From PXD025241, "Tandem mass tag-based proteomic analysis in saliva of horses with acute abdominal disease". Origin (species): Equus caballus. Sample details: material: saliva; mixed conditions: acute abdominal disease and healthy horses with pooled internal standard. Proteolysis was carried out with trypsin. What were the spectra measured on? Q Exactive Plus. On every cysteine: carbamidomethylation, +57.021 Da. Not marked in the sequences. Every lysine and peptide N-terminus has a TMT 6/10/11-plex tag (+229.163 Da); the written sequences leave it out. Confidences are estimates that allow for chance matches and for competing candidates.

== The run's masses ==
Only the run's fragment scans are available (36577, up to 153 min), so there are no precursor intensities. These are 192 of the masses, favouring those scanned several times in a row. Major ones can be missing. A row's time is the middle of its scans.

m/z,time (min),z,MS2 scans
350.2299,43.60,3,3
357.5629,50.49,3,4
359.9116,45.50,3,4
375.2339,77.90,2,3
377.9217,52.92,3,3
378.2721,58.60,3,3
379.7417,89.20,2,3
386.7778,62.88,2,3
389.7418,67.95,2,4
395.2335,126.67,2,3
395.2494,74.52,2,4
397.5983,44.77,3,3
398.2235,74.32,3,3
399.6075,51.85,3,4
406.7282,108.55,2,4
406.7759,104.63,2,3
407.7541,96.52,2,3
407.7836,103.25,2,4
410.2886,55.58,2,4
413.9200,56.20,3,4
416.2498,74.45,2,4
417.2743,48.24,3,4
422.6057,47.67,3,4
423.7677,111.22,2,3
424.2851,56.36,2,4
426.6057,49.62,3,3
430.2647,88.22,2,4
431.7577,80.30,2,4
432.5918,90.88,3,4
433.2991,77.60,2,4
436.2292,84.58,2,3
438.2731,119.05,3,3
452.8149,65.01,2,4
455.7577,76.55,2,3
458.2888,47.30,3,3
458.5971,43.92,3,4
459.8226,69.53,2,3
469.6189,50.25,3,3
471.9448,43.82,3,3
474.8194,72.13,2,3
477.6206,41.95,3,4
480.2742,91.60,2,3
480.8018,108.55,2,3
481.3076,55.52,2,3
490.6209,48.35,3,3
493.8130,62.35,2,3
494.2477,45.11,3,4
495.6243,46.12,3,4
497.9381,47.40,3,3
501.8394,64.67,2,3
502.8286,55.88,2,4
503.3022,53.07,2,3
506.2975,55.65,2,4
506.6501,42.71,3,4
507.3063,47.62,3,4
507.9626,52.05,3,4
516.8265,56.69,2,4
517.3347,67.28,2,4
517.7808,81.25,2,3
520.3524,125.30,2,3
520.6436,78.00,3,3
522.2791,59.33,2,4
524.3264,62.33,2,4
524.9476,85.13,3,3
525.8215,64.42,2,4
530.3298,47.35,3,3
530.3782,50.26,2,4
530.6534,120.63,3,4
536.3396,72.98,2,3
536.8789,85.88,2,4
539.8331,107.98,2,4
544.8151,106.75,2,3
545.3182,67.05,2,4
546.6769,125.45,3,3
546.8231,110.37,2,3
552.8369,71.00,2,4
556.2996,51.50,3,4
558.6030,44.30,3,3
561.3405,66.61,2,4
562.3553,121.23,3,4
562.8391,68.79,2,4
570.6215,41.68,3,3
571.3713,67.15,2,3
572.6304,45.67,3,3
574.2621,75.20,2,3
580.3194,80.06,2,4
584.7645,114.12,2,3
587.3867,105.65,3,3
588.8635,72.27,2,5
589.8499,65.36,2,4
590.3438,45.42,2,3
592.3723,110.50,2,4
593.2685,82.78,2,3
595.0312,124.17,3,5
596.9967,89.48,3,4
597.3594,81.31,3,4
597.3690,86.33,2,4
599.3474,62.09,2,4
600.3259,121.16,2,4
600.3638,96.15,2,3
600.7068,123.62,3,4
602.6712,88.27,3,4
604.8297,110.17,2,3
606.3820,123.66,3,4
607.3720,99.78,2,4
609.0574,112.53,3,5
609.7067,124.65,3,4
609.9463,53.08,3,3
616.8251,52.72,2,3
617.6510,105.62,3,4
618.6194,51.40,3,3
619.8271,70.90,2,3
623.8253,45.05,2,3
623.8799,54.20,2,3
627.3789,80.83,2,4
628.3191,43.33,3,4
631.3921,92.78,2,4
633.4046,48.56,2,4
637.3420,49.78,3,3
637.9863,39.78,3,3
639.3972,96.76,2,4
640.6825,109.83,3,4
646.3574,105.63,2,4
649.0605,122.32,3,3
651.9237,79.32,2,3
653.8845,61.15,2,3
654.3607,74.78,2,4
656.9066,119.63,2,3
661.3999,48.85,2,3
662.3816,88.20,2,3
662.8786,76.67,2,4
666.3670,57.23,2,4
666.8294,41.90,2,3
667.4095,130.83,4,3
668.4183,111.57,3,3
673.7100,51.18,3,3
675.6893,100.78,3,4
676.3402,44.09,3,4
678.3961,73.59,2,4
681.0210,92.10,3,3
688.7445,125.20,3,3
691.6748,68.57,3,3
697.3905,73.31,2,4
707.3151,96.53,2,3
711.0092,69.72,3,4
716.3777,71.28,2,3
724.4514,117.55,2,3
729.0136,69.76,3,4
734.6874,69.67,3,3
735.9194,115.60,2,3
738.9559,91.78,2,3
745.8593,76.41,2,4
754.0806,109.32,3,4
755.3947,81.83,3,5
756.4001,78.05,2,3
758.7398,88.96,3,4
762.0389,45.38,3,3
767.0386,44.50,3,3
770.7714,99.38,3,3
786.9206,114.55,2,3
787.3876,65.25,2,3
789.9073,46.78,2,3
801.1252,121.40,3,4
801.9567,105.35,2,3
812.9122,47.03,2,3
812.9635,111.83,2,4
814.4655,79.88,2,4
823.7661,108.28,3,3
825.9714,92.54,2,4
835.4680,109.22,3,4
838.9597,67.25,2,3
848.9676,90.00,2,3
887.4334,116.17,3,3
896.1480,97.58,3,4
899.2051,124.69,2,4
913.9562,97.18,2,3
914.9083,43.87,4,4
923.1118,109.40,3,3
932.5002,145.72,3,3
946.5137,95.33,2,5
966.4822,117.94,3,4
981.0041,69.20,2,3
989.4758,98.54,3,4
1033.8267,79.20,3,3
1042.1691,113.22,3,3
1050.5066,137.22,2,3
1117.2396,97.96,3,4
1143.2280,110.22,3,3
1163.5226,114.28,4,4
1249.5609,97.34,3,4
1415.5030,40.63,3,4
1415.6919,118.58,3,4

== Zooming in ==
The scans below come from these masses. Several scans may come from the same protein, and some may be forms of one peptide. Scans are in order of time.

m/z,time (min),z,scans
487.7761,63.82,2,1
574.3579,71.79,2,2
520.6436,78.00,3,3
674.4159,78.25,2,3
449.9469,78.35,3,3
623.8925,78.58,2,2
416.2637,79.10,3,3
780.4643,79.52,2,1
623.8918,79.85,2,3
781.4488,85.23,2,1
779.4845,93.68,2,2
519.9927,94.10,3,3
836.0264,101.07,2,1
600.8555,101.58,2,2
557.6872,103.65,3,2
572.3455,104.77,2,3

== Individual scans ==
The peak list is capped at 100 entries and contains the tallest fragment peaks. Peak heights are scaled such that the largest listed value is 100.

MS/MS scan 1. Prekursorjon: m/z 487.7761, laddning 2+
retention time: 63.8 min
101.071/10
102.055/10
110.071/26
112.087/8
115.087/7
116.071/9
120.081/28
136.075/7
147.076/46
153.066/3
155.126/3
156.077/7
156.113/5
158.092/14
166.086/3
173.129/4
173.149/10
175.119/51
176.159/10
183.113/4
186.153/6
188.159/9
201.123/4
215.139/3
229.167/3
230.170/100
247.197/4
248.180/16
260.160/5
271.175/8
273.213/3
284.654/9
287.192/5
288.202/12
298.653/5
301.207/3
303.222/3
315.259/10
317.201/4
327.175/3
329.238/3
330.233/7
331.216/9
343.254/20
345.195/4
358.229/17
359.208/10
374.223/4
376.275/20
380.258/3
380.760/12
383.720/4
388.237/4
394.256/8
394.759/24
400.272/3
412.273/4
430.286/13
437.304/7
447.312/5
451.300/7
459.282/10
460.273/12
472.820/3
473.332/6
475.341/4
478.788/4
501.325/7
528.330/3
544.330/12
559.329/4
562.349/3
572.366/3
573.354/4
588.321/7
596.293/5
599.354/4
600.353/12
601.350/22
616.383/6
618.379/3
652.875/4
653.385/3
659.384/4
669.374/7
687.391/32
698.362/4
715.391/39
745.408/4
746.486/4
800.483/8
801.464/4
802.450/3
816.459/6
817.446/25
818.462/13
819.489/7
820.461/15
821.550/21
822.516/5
Candidates, best first:
#1 ISNGNIQ | 98%
Annotation: imm(Q) = 101.071, y1 = 147.076, intact tag = 230.170, y2 = 260.160, a1 = 315.259, b1 = 343.254, b2-H2O = 412.273, b2 = 430.286, b3 = 544.330, a4 = 573.354, b4 = 601.350, b5-NH3 = 698.362, b5 = 715.391

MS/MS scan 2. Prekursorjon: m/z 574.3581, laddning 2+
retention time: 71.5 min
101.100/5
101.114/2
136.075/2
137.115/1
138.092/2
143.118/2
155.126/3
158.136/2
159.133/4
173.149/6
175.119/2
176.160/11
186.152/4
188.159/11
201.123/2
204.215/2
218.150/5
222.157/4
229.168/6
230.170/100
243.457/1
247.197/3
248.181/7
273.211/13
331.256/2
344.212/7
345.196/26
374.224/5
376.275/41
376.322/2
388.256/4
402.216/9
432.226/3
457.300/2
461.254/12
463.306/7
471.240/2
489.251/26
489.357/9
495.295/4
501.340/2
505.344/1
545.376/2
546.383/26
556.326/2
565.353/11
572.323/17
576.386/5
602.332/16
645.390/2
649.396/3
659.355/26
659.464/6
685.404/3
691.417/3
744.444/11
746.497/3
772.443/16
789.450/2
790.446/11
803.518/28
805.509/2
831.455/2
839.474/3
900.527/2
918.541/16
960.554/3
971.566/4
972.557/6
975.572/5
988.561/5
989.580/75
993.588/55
Candidates, best first:
#1 DGSLGLK | 99%
Annotation: intact tag = 230.170, b1 = 345.196, a2 = 374.224, y1 = 376.275, b2 = 402.216, a3 = 461.254, b3-H2O = 471.240, b3 = 489.251, y2 = 489.357, y3 = 546.383, precursor-H2O++ = 565.353, b4 = 602.332, b5 = 659.355, y4 = 659.464, a6 = 744.444, y5 = 746.497, b6 = 772.443, y6 = 803.518

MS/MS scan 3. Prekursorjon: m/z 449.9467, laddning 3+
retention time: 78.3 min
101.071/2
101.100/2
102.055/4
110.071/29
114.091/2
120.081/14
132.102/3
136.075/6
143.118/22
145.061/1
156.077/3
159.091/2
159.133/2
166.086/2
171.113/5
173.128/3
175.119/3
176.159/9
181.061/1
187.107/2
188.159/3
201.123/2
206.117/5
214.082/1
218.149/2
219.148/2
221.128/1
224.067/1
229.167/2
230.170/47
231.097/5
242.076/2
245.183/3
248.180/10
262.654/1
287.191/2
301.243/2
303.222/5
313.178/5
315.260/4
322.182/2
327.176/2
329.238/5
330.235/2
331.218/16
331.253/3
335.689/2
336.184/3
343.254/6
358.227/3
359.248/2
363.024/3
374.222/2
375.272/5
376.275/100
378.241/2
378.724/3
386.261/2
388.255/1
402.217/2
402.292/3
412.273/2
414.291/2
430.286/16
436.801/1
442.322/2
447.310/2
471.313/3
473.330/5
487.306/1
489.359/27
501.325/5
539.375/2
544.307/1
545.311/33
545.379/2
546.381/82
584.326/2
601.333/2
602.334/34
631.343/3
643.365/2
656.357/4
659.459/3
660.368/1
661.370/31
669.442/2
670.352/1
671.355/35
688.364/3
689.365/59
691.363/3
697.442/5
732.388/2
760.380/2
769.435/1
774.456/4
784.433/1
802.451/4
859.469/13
Relative to scan 2, the neutral mass is about 200.12 Da heavier. The peaks in common include scan 2's y1, y2, y3 and y4. Shifted by that mass: scan 2's b1 to 545.311 (b3 here), b2 to 602.334 (b4 here), b3 to 689.365 (b5 here), b4 to 802.451 (b6 here), b5 to 859.469 (b7 here).
Candidates, best first:
#1 TVDGSLGLK | 99%
Annotation: int(LG-CO) = 143.118, int(GS) = 145.061, int(LG) = 171.113, int(SL-CO) = 173.128, int(SL) = 201.123, intact tag = 230.170, y2++ = 245.183, a1 = 303.222, y4++ = 330.235, b1 = 331.218, y1-NH3 = 359.248, y1 = 376.275, a2 = 402.292, b2-H2O = 412.273, b2 = 430.286, y2 = 489.359, b3 = 545.311, y3 = 546.381, b4-H2O = 584.326, b4 = 602.334, y4 = 659.459, a5 = 661.370, b5-H2O = 671.355, b5 = 689.365, a6 = 774.456, b6-H2O = 784.433, b6 = 802.451, b7 = 859.469

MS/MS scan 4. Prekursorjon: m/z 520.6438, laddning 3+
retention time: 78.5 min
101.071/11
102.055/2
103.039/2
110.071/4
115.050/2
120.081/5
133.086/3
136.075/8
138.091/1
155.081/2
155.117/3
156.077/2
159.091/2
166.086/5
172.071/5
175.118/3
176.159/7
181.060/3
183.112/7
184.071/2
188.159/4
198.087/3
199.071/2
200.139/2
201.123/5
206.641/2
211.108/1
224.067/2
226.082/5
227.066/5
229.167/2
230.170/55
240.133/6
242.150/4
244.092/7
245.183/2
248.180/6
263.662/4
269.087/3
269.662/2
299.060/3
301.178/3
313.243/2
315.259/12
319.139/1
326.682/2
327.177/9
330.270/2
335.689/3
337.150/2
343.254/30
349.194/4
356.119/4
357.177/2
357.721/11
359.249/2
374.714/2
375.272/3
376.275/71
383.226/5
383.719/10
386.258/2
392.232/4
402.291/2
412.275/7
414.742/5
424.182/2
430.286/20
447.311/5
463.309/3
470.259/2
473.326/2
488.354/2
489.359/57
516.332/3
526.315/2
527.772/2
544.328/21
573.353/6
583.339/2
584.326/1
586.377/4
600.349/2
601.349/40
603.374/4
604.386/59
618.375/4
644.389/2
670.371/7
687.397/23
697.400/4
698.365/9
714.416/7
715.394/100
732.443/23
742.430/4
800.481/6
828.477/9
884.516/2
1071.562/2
Compared with scan 1, this peptide measures about 585.37 Da heavier. The peaks in common include that scan's b1, b2, b3, b4 and b5. Shifted by that mass: that scan's y1 to 732.443 (y4 here).
Candidates, best first:
#1 ISNGNIQDLK | 99%
Annotation: imm(Q) = 101.071, int(NG) = 172.071, intact tag = 230.170, int(IQ) = 242.150, int(QD) = 244.092, y2++ = 245.183, a1 = 315.259, b1 = 343.254, int(IQD) = 357.177, y4-H2O++ = 357.721, y1-NH3 = 359.249, y1 = 376.275, a2 = 402.291, b2-H2O = 412.275, b2 = 430.286, int(IQDL) = 470.259, y2 = 489.359, a3 = 516.332, b3-H2O = 526.315, b3 = 544.328, a4 = 573.353, b4-H2O = 583.339, b4-NH3 = 584.326, y3-H2O = 586.377, b4 = 601.349, y3 = 604.386, a5 = 687.397, b5-NH3 = 698.365, b5 = 715.394, y4 = 732.443, a6 = 800.481, b6 = 828.477, b8 = 1071.562

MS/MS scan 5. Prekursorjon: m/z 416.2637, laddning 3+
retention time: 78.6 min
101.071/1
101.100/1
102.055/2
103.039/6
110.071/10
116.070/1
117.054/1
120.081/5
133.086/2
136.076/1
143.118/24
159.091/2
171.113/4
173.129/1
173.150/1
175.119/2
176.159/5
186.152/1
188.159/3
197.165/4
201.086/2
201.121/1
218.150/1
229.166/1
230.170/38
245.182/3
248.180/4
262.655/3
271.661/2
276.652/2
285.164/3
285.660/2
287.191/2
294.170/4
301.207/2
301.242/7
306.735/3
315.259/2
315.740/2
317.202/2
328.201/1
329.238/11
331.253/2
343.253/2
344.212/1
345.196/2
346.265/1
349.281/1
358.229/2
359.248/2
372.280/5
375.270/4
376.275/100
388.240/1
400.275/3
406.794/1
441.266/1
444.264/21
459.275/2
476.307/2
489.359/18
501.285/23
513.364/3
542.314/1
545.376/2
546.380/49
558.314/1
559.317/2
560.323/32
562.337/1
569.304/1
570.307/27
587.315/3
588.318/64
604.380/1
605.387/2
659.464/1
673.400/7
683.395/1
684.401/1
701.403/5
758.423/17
Relative to scan 2, this peptide measures about 99.07 Da heavier. Recurring here: scan 2's y1, y2, y3 and y4. Shifted by that mass: that scan's b1 to 444.264 (b2 here), b2 to 501.285 (b3 here), b3 to 588.318 (b4 here), b4 to 701.403 (b5 here), b5 to 758.423 (b6 here).
Candidates, best first:
#1 VDGSLGLK | 99%
Annotation: int(LG-CO) = 143.118, int(LG) = 171.113, int(SL-CO) = 173.129, int(SL) = 201.121, intact tag = 230.170, y2++ = 245.182, a1 = 301.242, b1 = 329.238, y1-NH3 = 359.248, y1 = 376.275, b2 = 444.264, y2 = 489.359, b3 = 501.285, y3 = 546.380, a4 = 560.323, b4-H2O = 570.307, b4 = 588.318, y4 = 659.464, b5-H2O = 683.395, b5 = 701.403, b6 = 758.423

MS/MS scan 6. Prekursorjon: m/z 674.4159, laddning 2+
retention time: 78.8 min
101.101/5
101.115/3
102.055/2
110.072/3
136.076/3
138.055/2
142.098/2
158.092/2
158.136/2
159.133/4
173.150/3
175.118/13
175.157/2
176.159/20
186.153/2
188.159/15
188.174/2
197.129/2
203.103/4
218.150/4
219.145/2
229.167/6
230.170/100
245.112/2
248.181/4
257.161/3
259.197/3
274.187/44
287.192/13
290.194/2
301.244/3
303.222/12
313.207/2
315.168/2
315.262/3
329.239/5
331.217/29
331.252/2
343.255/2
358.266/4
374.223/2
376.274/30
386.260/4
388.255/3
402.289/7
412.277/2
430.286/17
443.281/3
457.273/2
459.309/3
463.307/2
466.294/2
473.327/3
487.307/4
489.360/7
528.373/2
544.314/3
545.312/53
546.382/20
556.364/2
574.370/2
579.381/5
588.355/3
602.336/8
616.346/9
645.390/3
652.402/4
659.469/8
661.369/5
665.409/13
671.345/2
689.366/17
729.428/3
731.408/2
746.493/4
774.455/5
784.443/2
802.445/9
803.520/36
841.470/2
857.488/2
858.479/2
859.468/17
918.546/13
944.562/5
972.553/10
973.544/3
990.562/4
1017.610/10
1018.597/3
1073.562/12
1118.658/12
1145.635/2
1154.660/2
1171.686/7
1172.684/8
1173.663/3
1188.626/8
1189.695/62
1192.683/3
Same neutral mass as scan 3, in a different charge state and at about the same time. Recurring here: scan 3's b4, b5, b6, b7, y1, y2, y3 and y4.
Candidates, best first:
#1 TVDGSLGLK | 99%
Annotation: intact tag = 230.170, a1 = 303.222, int(GSLG) = 315.168, b1 = 331.217, y1-H2O = 358.266, y1 = 376.274, a2 = 402.289, b2-H2O = 412.277, b2 = 430.286, y2 = 489.360, y3-H2O = 528.373, b3 = 545.312, y3 = 546.382, b4 = 602.336, y4 = 659.469, a5 = 661.369, precursor-H2O++ = 665.409, b5-H2O = 671.345, b5 = 689.366, y5 = 746.493, a6 = 774.455, b6-H2O = 784.443, b6 = 802.445, y6 = 803.520, b7-H2O = 841.470, b7 = 859.468, y7 = 918.546, a8 = 944.562, b8 = 972.553, y8 = 1017.610

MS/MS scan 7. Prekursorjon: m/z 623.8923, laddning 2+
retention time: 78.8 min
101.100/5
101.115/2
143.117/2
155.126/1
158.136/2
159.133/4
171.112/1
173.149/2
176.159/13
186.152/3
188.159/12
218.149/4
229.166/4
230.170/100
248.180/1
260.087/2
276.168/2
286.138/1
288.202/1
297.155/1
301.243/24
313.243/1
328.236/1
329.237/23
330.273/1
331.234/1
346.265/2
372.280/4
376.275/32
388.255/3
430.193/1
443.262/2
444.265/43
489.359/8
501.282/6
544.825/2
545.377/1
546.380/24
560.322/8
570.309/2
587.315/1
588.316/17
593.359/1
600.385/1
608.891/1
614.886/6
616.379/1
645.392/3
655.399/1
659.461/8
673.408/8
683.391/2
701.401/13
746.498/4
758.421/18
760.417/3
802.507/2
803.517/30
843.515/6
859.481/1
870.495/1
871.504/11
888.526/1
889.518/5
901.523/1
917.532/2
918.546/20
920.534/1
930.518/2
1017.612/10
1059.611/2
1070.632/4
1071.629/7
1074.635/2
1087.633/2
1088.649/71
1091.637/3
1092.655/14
The same neutral mass as scan 5, at another charge and at about the same time. Shared peaks include that scan's b3, b4, b5, b6, y1, y2, y3 and y4.
Candidates, best first:
#1 VDGSLGLK | 99%
Annotation: int(LG-CO) = 143.117, int(LG) = 171.112, intact tag = 230.170, int(DGS) = 260.087, a1 = 301.243, b1 = 329.237, y1 = 376.275, b2 = 444.265, y2 = 489.359, b3 = 501.282, y3 = 546.380, a4 = 560.322, b4-H2O = 570.309, b4 = 588.316, precursor-H2O++ = 614.886, y4 = 659.461, a5 = 673.408, b5-H2O = 683.391, b5 = 701.401, y5 = 746.498, b6 = 758.421, y6 = 803.517, a7 = 843.515, b7 = 871.504, y7-NH3 = 901.523, y7 = 918.546

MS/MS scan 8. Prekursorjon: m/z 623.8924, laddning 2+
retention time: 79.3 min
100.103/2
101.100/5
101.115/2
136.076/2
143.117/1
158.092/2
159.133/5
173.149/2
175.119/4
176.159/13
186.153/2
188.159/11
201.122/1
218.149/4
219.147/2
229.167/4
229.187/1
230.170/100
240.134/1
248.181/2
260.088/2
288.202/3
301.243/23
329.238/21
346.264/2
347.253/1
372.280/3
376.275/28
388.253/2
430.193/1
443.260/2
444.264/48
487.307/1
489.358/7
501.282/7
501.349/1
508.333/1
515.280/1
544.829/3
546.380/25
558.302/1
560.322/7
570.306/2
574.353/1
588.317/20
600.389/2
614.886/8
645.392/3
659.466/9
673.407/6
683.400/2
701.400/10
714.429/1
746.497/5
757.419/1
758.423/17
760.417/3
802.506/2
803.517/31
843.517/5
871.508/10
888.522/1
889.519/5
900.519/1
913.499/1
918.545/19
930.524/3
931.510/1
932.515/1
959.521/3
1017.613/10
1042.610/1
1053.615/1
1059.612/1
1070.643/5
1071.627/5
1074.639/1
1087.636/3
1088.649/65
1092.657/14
The same precursor as scan 7. Shared peaks include that scan's b7, y1, y2, y3, y4, y5, y6 and y7.
Candidates, best first:
#1 VDGSLGLK | 99%
Annotation: int(SL) = 201.122, intact tag = 230.170, int(DGS) = 260.088, a1 = 301.243, b1 = 329.238, y1 = 376.275, b2 = 444.264, y2 = 489.358, b3 = 501.282, y3 = 546.380, a4 = 560.322, b4-H2O = 570.306, b4 = 588.317, precursor-H2O++ = 614.886, y4 = 659.466, a5 = 673.407, b5 = 701.400, y5 = 746.497, b6 = 758.423, y6 = 803.517, a7 = 843.517, b7 = 871.508, y7 = 918.545

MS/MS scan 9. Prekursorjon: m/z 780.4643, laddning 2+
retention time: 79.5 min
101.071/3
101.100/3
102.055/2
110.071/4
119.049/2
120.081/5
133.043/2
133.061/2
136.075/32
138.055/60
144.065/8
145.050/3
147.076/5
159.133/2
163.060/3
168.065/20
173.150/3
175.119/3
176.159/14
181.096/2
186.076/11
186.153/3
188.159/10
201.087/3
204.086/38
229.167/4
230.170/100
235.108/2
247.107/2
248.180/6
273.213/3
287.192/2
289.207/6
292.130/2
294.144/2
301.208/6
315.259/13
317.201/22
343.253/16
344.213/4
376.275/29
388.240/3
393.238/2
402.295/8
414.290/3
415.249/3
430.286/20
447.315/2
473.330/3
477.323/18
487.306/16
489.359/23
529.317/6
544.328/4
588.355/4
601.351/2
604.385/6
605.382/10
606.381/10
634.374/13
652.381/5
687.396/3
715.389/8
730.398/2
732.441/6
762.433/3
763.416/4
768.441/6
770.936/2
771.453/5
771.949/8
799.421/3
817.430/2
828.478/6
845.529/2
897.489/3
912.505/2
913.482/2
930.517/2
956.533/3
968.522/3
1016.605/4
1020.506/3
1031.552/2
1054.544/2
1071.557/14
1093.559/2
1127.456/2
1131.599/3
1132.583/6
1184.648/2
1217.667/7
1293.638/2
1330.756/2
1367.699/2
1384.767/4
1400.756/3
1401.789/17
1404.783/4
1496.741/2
Same neutral mass as scan 4, in a different charge state. The peaks in common include scan 4's b4, b5, b6, b8, y1, y2, y3 and y4.
Candidates, best first:
#1 ISNGNIQDLK | 99%
Annotation: imm(Q) = 101.071, intact tag = 230.170, a1 = 315.259, b1 = 343.253, y1 = 376.275, a2 = 402.295, b2 = 430.286, y2 = 489.359, b3 = 544.328, b4 = 601.351, y3 = 604.385, a5 = 687.396, b5 = 715.389, y4 = 732.441, precursor-H2O++ = 771.453, precursor-NH3++ = 771.949, b6 = 828.478, y5 = 845.529, b7 = 956.533, b8-NH3 = 1054.544, b8 = 1071.557, b9 = 1184.648, y9 = 1217.667

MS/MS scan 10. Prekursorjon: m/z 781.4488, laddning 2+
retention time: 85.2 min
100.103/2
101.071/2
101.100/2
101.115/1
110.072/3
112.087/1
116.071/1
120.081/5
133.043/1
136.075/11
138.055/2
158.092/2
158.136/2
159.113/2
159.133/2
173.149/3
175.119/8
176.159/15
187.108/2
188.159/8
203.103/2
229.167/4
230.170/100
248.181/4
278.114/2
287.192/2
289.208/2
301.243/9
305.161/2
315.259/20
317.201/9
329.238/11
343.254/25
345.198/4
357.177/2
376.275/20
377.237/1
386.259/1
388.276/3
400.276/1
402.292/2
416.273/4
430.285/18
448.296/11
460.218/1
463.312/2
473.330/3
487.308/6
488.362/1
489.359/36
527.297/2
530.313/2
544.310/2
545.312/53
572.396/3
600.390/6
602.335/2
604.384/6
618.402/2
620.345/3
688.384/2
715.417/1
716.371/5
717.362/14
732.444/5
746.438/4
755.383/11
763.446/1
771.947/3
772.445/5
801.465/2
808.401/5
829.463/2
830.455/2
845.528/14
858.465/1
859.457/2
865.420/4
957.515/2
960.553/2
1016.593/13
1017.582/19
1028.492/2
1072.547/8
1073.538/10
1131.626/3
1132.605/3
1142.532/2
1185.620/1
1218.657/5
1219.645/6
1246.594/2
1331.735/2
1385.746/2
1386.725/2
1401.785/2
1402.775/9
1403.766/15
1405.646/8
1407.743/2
Candidates, best first:
#1 ISN[Deamidated]GNIQDLK selected as M+1 | 50%
#2 ISN[Deamidated]GN[Deamidated]IQDLK | 40%
Either deamidation, or the instrument picked a heavier isotope.
Annotation for the first candidate: imm(Q) = 101.071, intact tag = 230.170, a1 = 315.259, b1 = 343.254, int(IQD) = 357.177, y1 = 376.275, a2 = 402.292, b2 = 430.285, y2 = 489.359, b3-H2O = 527.297, b3 = 545.312, b4 = 602.335, y3 = 604.384, a5 = 688.384, y4-NH3 = 715.417, b5 = 716.371, y4 = 732.444, precursor-H2O++ = 771.947, precursor-NH3++ = 772.445, a6 = 801.465, b6 = 829.463, y5 = 845.528, b7 = 957.515, y7 = 1016.593, b8 = 1072.547, y8 = 1131.626, b9 = 1185.620, y9 = 1218.657

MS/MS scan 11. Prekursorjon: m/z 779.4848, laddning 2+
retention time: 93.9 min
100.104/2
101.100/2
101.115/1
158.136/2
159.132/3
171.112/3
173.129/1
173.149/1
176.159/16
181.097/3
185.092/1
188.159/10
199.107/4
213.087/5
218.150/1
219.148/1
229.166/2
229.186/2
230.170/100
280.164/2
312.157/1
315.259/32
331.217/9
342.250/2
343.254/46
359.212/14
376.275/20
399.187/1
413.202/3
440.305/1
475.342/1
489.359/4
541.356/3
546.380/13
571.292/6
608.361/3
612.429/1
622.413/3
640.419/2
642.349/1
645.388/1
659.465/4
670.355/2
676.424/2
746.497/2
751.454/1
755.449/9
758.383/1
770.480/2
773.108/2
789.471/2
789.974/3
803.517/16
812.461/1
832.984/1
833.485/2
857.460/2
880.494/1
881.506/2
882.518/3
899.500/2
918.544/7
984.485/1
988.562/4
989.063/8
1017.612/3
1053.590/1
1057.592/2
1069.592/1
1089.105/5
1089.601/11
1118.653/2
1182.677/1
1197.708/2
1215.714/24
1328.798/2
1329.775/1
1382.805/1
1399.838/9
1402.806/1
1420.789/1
Against scan 3, the neutral mass is about 210.14 Da heavier. Recurring here: scan 3's y1, y2, y3 and y4. Shifted by that mass: scan 3's b1 to 541.356 (b3 here), b2 to 640.419 (b4 here), b3 to 755.449 (b5 here), b4 to 812.461 (b6 here), b5 to 899.500 (b7 here).
Candidates, best first:
#1 LPTVDGSLGLK | 99%
Annotation: int(LG) = 171.112, int(PT-H2O) = 181.097, int(PT) = 199.107, intact tag = 230.170, a1 = 315.259, b1 = 343.254, y1 = 376.275, int(PTVD) = 413.202, b2 = 440.305, y2 = 489.359, b3 = 541.356, y3 = 546.380, y10++ = 608.361, a4 = 612.429, b4-H2O = 622.413, b4 = 640.419, y4 = 659.465, y5 = 746.497, b5 = 755.449, precursor-H2O++ = 770.480, y6 = 803.517, b6 = 812.461, b7 = 899.500, y7 = 918.544, y8 = 1017.612, y9 = 1118.653, y10-H2O = 1197.708, y10 = 1215.714

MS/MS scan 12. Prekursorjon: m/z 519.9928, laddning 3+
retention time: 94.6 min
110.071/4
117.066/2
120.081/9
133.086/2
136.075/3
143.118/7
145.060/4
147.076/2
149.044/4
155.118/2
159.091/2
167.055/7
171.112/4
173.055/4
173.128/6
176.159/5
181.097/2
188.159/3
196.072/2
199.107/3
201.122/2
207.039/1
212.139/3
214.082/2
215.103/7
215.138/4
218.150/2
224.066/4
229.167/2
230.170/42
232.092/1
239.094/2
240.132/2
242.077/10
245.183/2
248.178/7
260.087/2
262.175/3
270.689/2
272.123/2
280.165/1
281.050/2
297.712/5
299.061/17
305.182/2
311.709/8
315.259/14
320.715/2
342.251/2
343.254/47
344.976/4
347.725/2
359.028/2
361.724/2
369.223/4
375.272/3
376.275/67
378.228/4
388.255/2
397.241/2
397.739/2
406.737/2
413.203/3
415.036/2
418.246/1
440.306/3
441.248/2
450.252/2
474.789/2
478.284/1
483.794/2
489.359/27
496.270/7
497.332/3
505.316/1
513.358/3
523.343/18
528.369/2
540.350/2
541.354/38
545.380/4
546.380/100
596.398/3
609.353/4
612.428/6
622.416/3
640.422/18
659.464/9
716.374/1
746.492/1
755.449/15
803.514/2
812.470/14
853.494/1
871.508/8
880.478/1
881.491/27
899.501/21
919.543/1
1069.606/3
The same neutral mass as scan 11, in a different charge state. Recurring here: that scan's b6, b7, y1, y2, y3, y4, y5 and y6.
Candidates, best first:
#1 LPTVDGSLGLK | 99%
Annotation: int(GS-CO) = 117.066, int(LG-CO) = 143.118, int(GS) = 145.060, int(LG) = 171.112, int(DG) = 173.055, int(TV-CO) = 173.128, int(PT-H2O) = 181.097, int(PT) = 199.107, int(TV) = 201.122, int(VD) = 215.103, intact tag = 230.170, int(DGS-H2O) = 242.077, y2++ = 245.183, int(DGS) = 260.087, int(VDG) = 272.123, a1 = 315.259, b1 = 343.254, y1 = 376.275, int(PTVD) = 413.203, b2 = 440.306, y2 = 489.359, a3 = 513.358, b3-H2O = 523.343, y3-H2O = 528.369, b3 = 541.354, y3 = 546.380, a4 = 612.428, b4-H2O = 622.416, b4 = 640.422, y4 = 659.464, y5 = 746.492, b5 = 755.449, y6 = 803.514, b6 = 812.470, a7 = 871.508, b7-H2O = 881.491, b7 = 899.501, b9 = 1069.606

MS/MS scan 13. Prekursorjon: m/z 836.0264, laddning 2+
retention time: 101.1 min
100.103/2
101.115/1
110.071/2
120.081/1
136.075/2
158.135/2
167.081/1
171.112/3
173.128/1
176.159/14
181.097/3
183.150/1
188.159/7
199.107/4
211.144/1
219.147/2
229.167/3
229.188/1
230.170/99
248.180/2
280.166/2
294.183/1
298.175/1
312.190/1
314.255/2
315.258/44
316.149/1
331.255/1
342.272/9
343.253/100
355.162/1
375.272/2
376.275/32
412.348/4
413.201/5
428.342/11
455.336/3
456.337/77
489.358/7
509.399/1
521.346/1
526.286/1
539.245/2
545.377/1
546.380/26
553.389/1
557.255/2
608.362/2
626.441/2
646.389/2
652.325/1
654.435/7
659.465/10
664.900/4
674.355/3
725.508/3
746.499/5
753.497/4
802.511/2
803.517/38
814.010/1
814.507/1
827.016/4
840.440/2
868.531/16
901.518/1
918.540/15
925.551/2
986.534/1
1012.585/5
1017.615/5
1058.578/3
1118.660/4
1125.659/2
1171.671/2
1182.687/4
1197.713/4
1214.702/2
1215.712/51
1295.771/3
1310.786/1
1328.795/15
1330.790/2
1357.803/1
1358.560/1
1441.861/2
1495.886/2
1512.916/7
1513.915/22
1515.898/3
Against scan 12, the neutral mass is about 113.08 Da heavier. Recurring here: scan 12's b1, y1, y2, y3, y4, y5 and y6. Moved by the same mass: that scan's b2 to 553.389 (b3 here), b3 to 654.435 (b4 here), b5 to 868.531 (b6 here), b6 to 925.551 (b7 here), b7 to 1012.585 (b8 here).
Candidates, best first:
#1 ILPTVDGSLGLK | 99%
Annotation: int(LG) = 171.112, int(PT-H2O) = 181.097, int(LP-CO) = 183.150, int(PT) = 199.107, int(LP) = 211.144, intact tag = 230.170, int(PTV-H2O) = 280.166, int(LPT-H2O) = 294.183, int(PTV) = 298.175, int(LPT) = 312.190, a1 = 315.258, int(TVD) = 316.149, b1 = 343.253, y1 = 376.275, int(PTVD) = 413.201, a2 = 428.342, b2 = 456.337, y2 = 489.358, y3 = 546.380, b3 = 553.389, int(PTVDGS) = 557.255, y10++ = 608.362, a4 = 626.441, b4 = 654.435, y4 = 659.465, y11++ = 664.900, y5 = 746.499, y6 = 803.517, precursor-H2O++ = 827.016, b6 = 868.531, y7-NH3 = 901.518, y7 = 918.540, b7 = 925.551, b8 = 1012.585, y8 = 1017.615, y9 = 1118.660, b9 = 1125.659, b10 = 1182.687, y10 = 1215.712, b11 = 1295.771, y11-H2O = 1310.786, y11 = 1328.795

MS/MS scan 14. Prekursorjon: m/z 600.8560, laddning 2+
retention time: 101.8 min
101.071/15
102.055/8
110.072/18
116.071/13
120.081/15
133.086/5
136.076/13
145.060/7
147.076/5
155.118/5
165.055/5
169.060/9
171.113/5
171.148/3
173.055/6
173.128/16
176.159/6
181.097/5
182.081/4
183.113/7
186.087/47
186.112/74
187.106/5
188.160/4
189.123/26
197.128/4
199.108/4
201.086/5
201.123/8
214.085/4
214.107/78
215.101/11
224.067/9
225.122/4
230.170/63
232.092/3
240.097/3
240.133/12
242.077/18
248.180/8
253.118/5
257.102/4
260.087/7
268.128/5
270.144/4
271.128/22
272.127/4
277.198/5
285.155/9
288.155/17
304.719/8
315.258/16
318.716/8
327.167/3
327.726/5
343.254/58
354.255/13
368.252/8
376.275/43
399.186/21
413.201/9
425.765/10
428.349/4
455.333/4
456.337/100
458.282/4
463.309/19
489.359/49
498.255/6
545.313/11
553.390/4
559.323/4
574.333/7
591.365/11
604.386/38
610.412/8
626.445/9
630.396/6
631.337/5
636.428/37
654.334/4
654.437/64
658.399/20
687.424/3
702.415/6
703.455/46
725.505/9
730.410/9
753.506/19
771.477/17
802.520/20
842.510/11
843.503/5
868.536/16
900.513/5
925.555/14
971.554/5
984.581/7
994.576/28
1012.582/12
Against scan 13, this peptide measures about 470.34 Da lighter. The peaks in common include scan 13's b1, b2, b3, b4, b6, b7 and b8. Shifted by that mass: that scan's y4 to 189.123 (y2 here).
Candidates, best first:
#1 ILPTVDGSLG | 99%
Annotation: y2-H2O = 171.113, y2 = 189.123, intact tag = 230.170, int(DGS-H2O) = 242.077, int(DGS) = 260.087, a1 = 315.258, b1 = 343.254, int(PTVD) = 413.201, b2 = 456.337, b3 = 553.390, a4 = 626.445, b4-H2O = 636.428, b4 = 654.437, b5 = 753.506, b6 = 868.536, b7 = 925.555, b8-H2O = 994.576, b8 = 1012.582

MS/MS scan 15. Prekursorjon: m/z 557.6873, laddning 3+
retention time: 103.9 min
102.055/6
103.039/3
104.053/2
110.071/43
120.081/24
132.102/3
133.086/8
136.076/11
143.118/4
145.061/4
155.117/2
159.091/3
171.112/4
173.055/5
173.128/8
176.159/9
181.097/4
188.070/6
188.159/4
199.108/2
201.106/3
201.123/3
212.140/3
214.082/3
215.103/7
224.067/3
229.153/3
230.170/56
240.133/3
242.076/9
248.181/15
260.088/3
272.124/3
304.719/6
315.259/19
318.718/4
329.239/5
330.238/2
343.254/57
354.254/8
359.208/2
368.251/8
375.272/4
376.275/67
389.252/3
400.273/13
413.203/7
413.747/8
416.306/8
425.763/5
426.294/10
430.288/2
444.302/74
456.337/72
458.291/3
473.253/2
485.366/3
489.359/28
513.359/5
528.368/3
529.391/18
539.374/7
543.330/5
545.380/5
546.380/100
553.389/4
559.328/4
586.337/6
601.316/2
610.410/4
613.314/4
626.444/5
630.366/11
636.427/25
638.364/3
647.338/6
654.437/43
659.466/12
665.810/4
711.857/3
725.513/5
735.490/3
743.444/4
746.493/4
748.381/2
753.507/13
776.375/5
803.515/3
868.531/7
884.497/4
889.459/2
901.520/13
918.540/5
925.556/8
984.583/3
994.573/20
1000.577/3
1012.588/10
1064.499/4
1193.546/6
Same neutral mass as scan 13, in a different charge state, but 3 min later. The peaks in common include scan 13's b8, y1, y2, y3, y4, y5, y6 and y7.
Candidates, best first:
#1 ILPTVDGSLGLK | 99%
Annotation: int(LG-CO) = 143.118, int(GS) = 145.061, int(LG) = 171.112, int(DG) = 173.055, int(TV-CO) = 173.128, int(PT-H2O) = 181.097, int(PT) = 199.108, int(TV) = 201.123, int(VD) = 215.103, intact tag = 230.170, int(DGS-H2O) = 242.076, int(DGS) = 260.088, int(VDG) = 272.124, a1 = 315.259, y4++ = 330.238, b1 = 343.254, y1 = 376.275, int(PTVD) = 413.203, b2 = 456.337, y2 = 489.359, y3-H2O = 528.368, y3 = 546.380, b3 = 553.389, a4 = 626.444, b4-H2O = 636.427, b4 = 654.437, y4 = 659.466, a5 = 725.513, b5-H2O = 735.490, y5 = 746.493, b5 = 753.507, y6 = 803.515, b6 = 868.531, y7-NH3 = 901.520, y7 = 918.540, b7 = 925.556, b8-H2O = 994.573, y8-NH3 = 1000.577, b8 = 1012.588

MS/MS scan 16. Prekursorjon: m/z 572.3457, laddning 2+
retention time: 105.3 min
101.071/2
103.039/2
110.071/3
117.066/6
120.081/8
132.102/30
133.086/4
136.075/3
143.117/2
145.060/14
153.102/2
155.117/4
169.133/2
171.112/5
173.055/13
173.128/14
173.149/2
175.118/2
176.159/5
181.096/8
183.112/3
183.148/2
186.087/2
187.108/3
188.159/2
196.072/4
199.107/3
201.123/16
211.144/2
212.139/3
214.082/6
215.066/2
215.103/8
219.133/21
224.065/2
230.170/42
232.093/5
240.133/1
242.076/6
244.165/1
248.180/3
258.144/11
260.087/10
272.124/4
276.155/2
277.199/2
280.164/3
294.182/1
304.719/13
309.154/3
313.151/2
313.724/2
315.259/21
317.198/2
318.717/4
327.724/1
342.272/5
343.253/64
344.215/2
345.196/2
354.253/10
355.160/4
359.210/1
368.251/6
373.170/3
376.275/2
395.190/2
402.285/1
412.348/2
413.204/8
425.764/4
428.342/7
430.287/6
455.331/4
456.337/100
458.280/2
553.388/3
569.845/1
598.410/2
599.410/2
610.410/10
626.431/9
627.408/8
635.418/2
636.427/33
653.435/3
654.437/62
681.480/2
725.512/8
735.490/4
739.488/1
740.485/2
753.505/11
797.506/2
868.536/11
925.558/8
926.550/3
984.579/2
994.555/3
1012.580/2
Against scan 14, the neutral mass is about 57.02 Da lighter. Shared peaks include that scan's b1, b2, b3, b4, b5, b6, b7 and b8. Shifted by that mass: scan 14's y2 to 132.102 (y1 here).
Candidates, best first:
#1 ILPTVDGSL | 99%
Annotation: int(GS-CO) = 117.066, y1 = 132.102, int(GS) = 145.060, int(PT-CO) = 171.112, int(DG) = 173.055, int(PT-H2O) = 181.096, int(LP-CO) = 183.148, int(VD-CO) = 187.108, int(PT) = 199.107, y2-H2O = 201.123, int(LP) = 211.144, int(VD) = 215.103, y2 = 219.133, intact tag = 230.170, int(DGS-H2O) = 242.076, y3-H2O = 258.144, int(DGS) = 260.087, int(VDG) = 272.124, y3 = 276.155, a1 = 315.259, b1 = 343.253, y4-H2O = 373.170, int(PTVD) = 413.204, a2 = 428.342, b2 = 456.337, b3 = 553.388, b4-H2O = 636.427, b4 = 654.437, a5 = 725.512, b5-H2O = 735.490, b5 = 753.505, b6 = 868.536, b7 = 925.558, b8 = 1012.580

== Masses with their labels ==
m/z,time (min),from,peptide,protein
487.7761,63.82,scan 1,ISNGNIQ,Parotid secretory protein (Q0PMN3)
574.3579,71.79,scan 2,DGSLGLK,Parotid secretory protein (Q0PMN3)
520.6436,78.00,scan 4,ISNGNIQDLK,Parotid secretory protein (Q0PMN3)
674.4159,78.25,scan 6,TVDGSLGLK,Parotid secretory protein (Q0PMN3)
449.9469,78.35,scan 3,TVDGSLGLK,Parotid secretory protein (Q0PMN3)
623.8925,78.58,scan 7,VDGSLGLK,Parotid secretory protein (Q0PMN3)
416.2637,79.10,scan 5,VDGSLGLK,Parotid secretory protein (Q0PMN3)
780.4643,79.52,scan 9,ISNGNIQDLK,Parotid secretory protein (Q0PMN3)
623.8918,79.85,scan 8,VDGSLGLK,Parotid secretory protein (Q0PMN3)
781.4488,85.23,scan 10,ISN[Deamidated]GNIQDLK selected as M+1 (uncertain),Parotid secretory protein (Q0PMN3)
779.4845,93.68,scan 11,LPTVDGSLGLK,Parotid secretory protein (Q0PMN3)
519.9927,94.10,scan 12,LPTVDGSLGLK,Parotid secretory protein (Q0PMN3)
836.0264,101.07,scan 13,ILPTVDGSLGLK,Parotid secretory protein (Q0PMN3)
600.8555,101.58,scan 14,ILPTVDGSLG,Parotid secretory protein (Q0PMN3)
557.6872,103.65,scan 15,ILPTVDGSLGLK,Parotid secretory protein (Q0PMN3)
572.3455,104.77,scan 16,ILPTVDGSL,Parotid secretory protein (Q0PMN3)

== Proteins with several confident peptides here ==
- Scans 1, 2, 3, 4, 5, 6, 7, 8, 9, 10, 11, 12, 13, 14, 15 and 16: 9 peptides of Parotid secretory protein (Q0PMN3). These scans cover residues 92-113 of its 249 residues.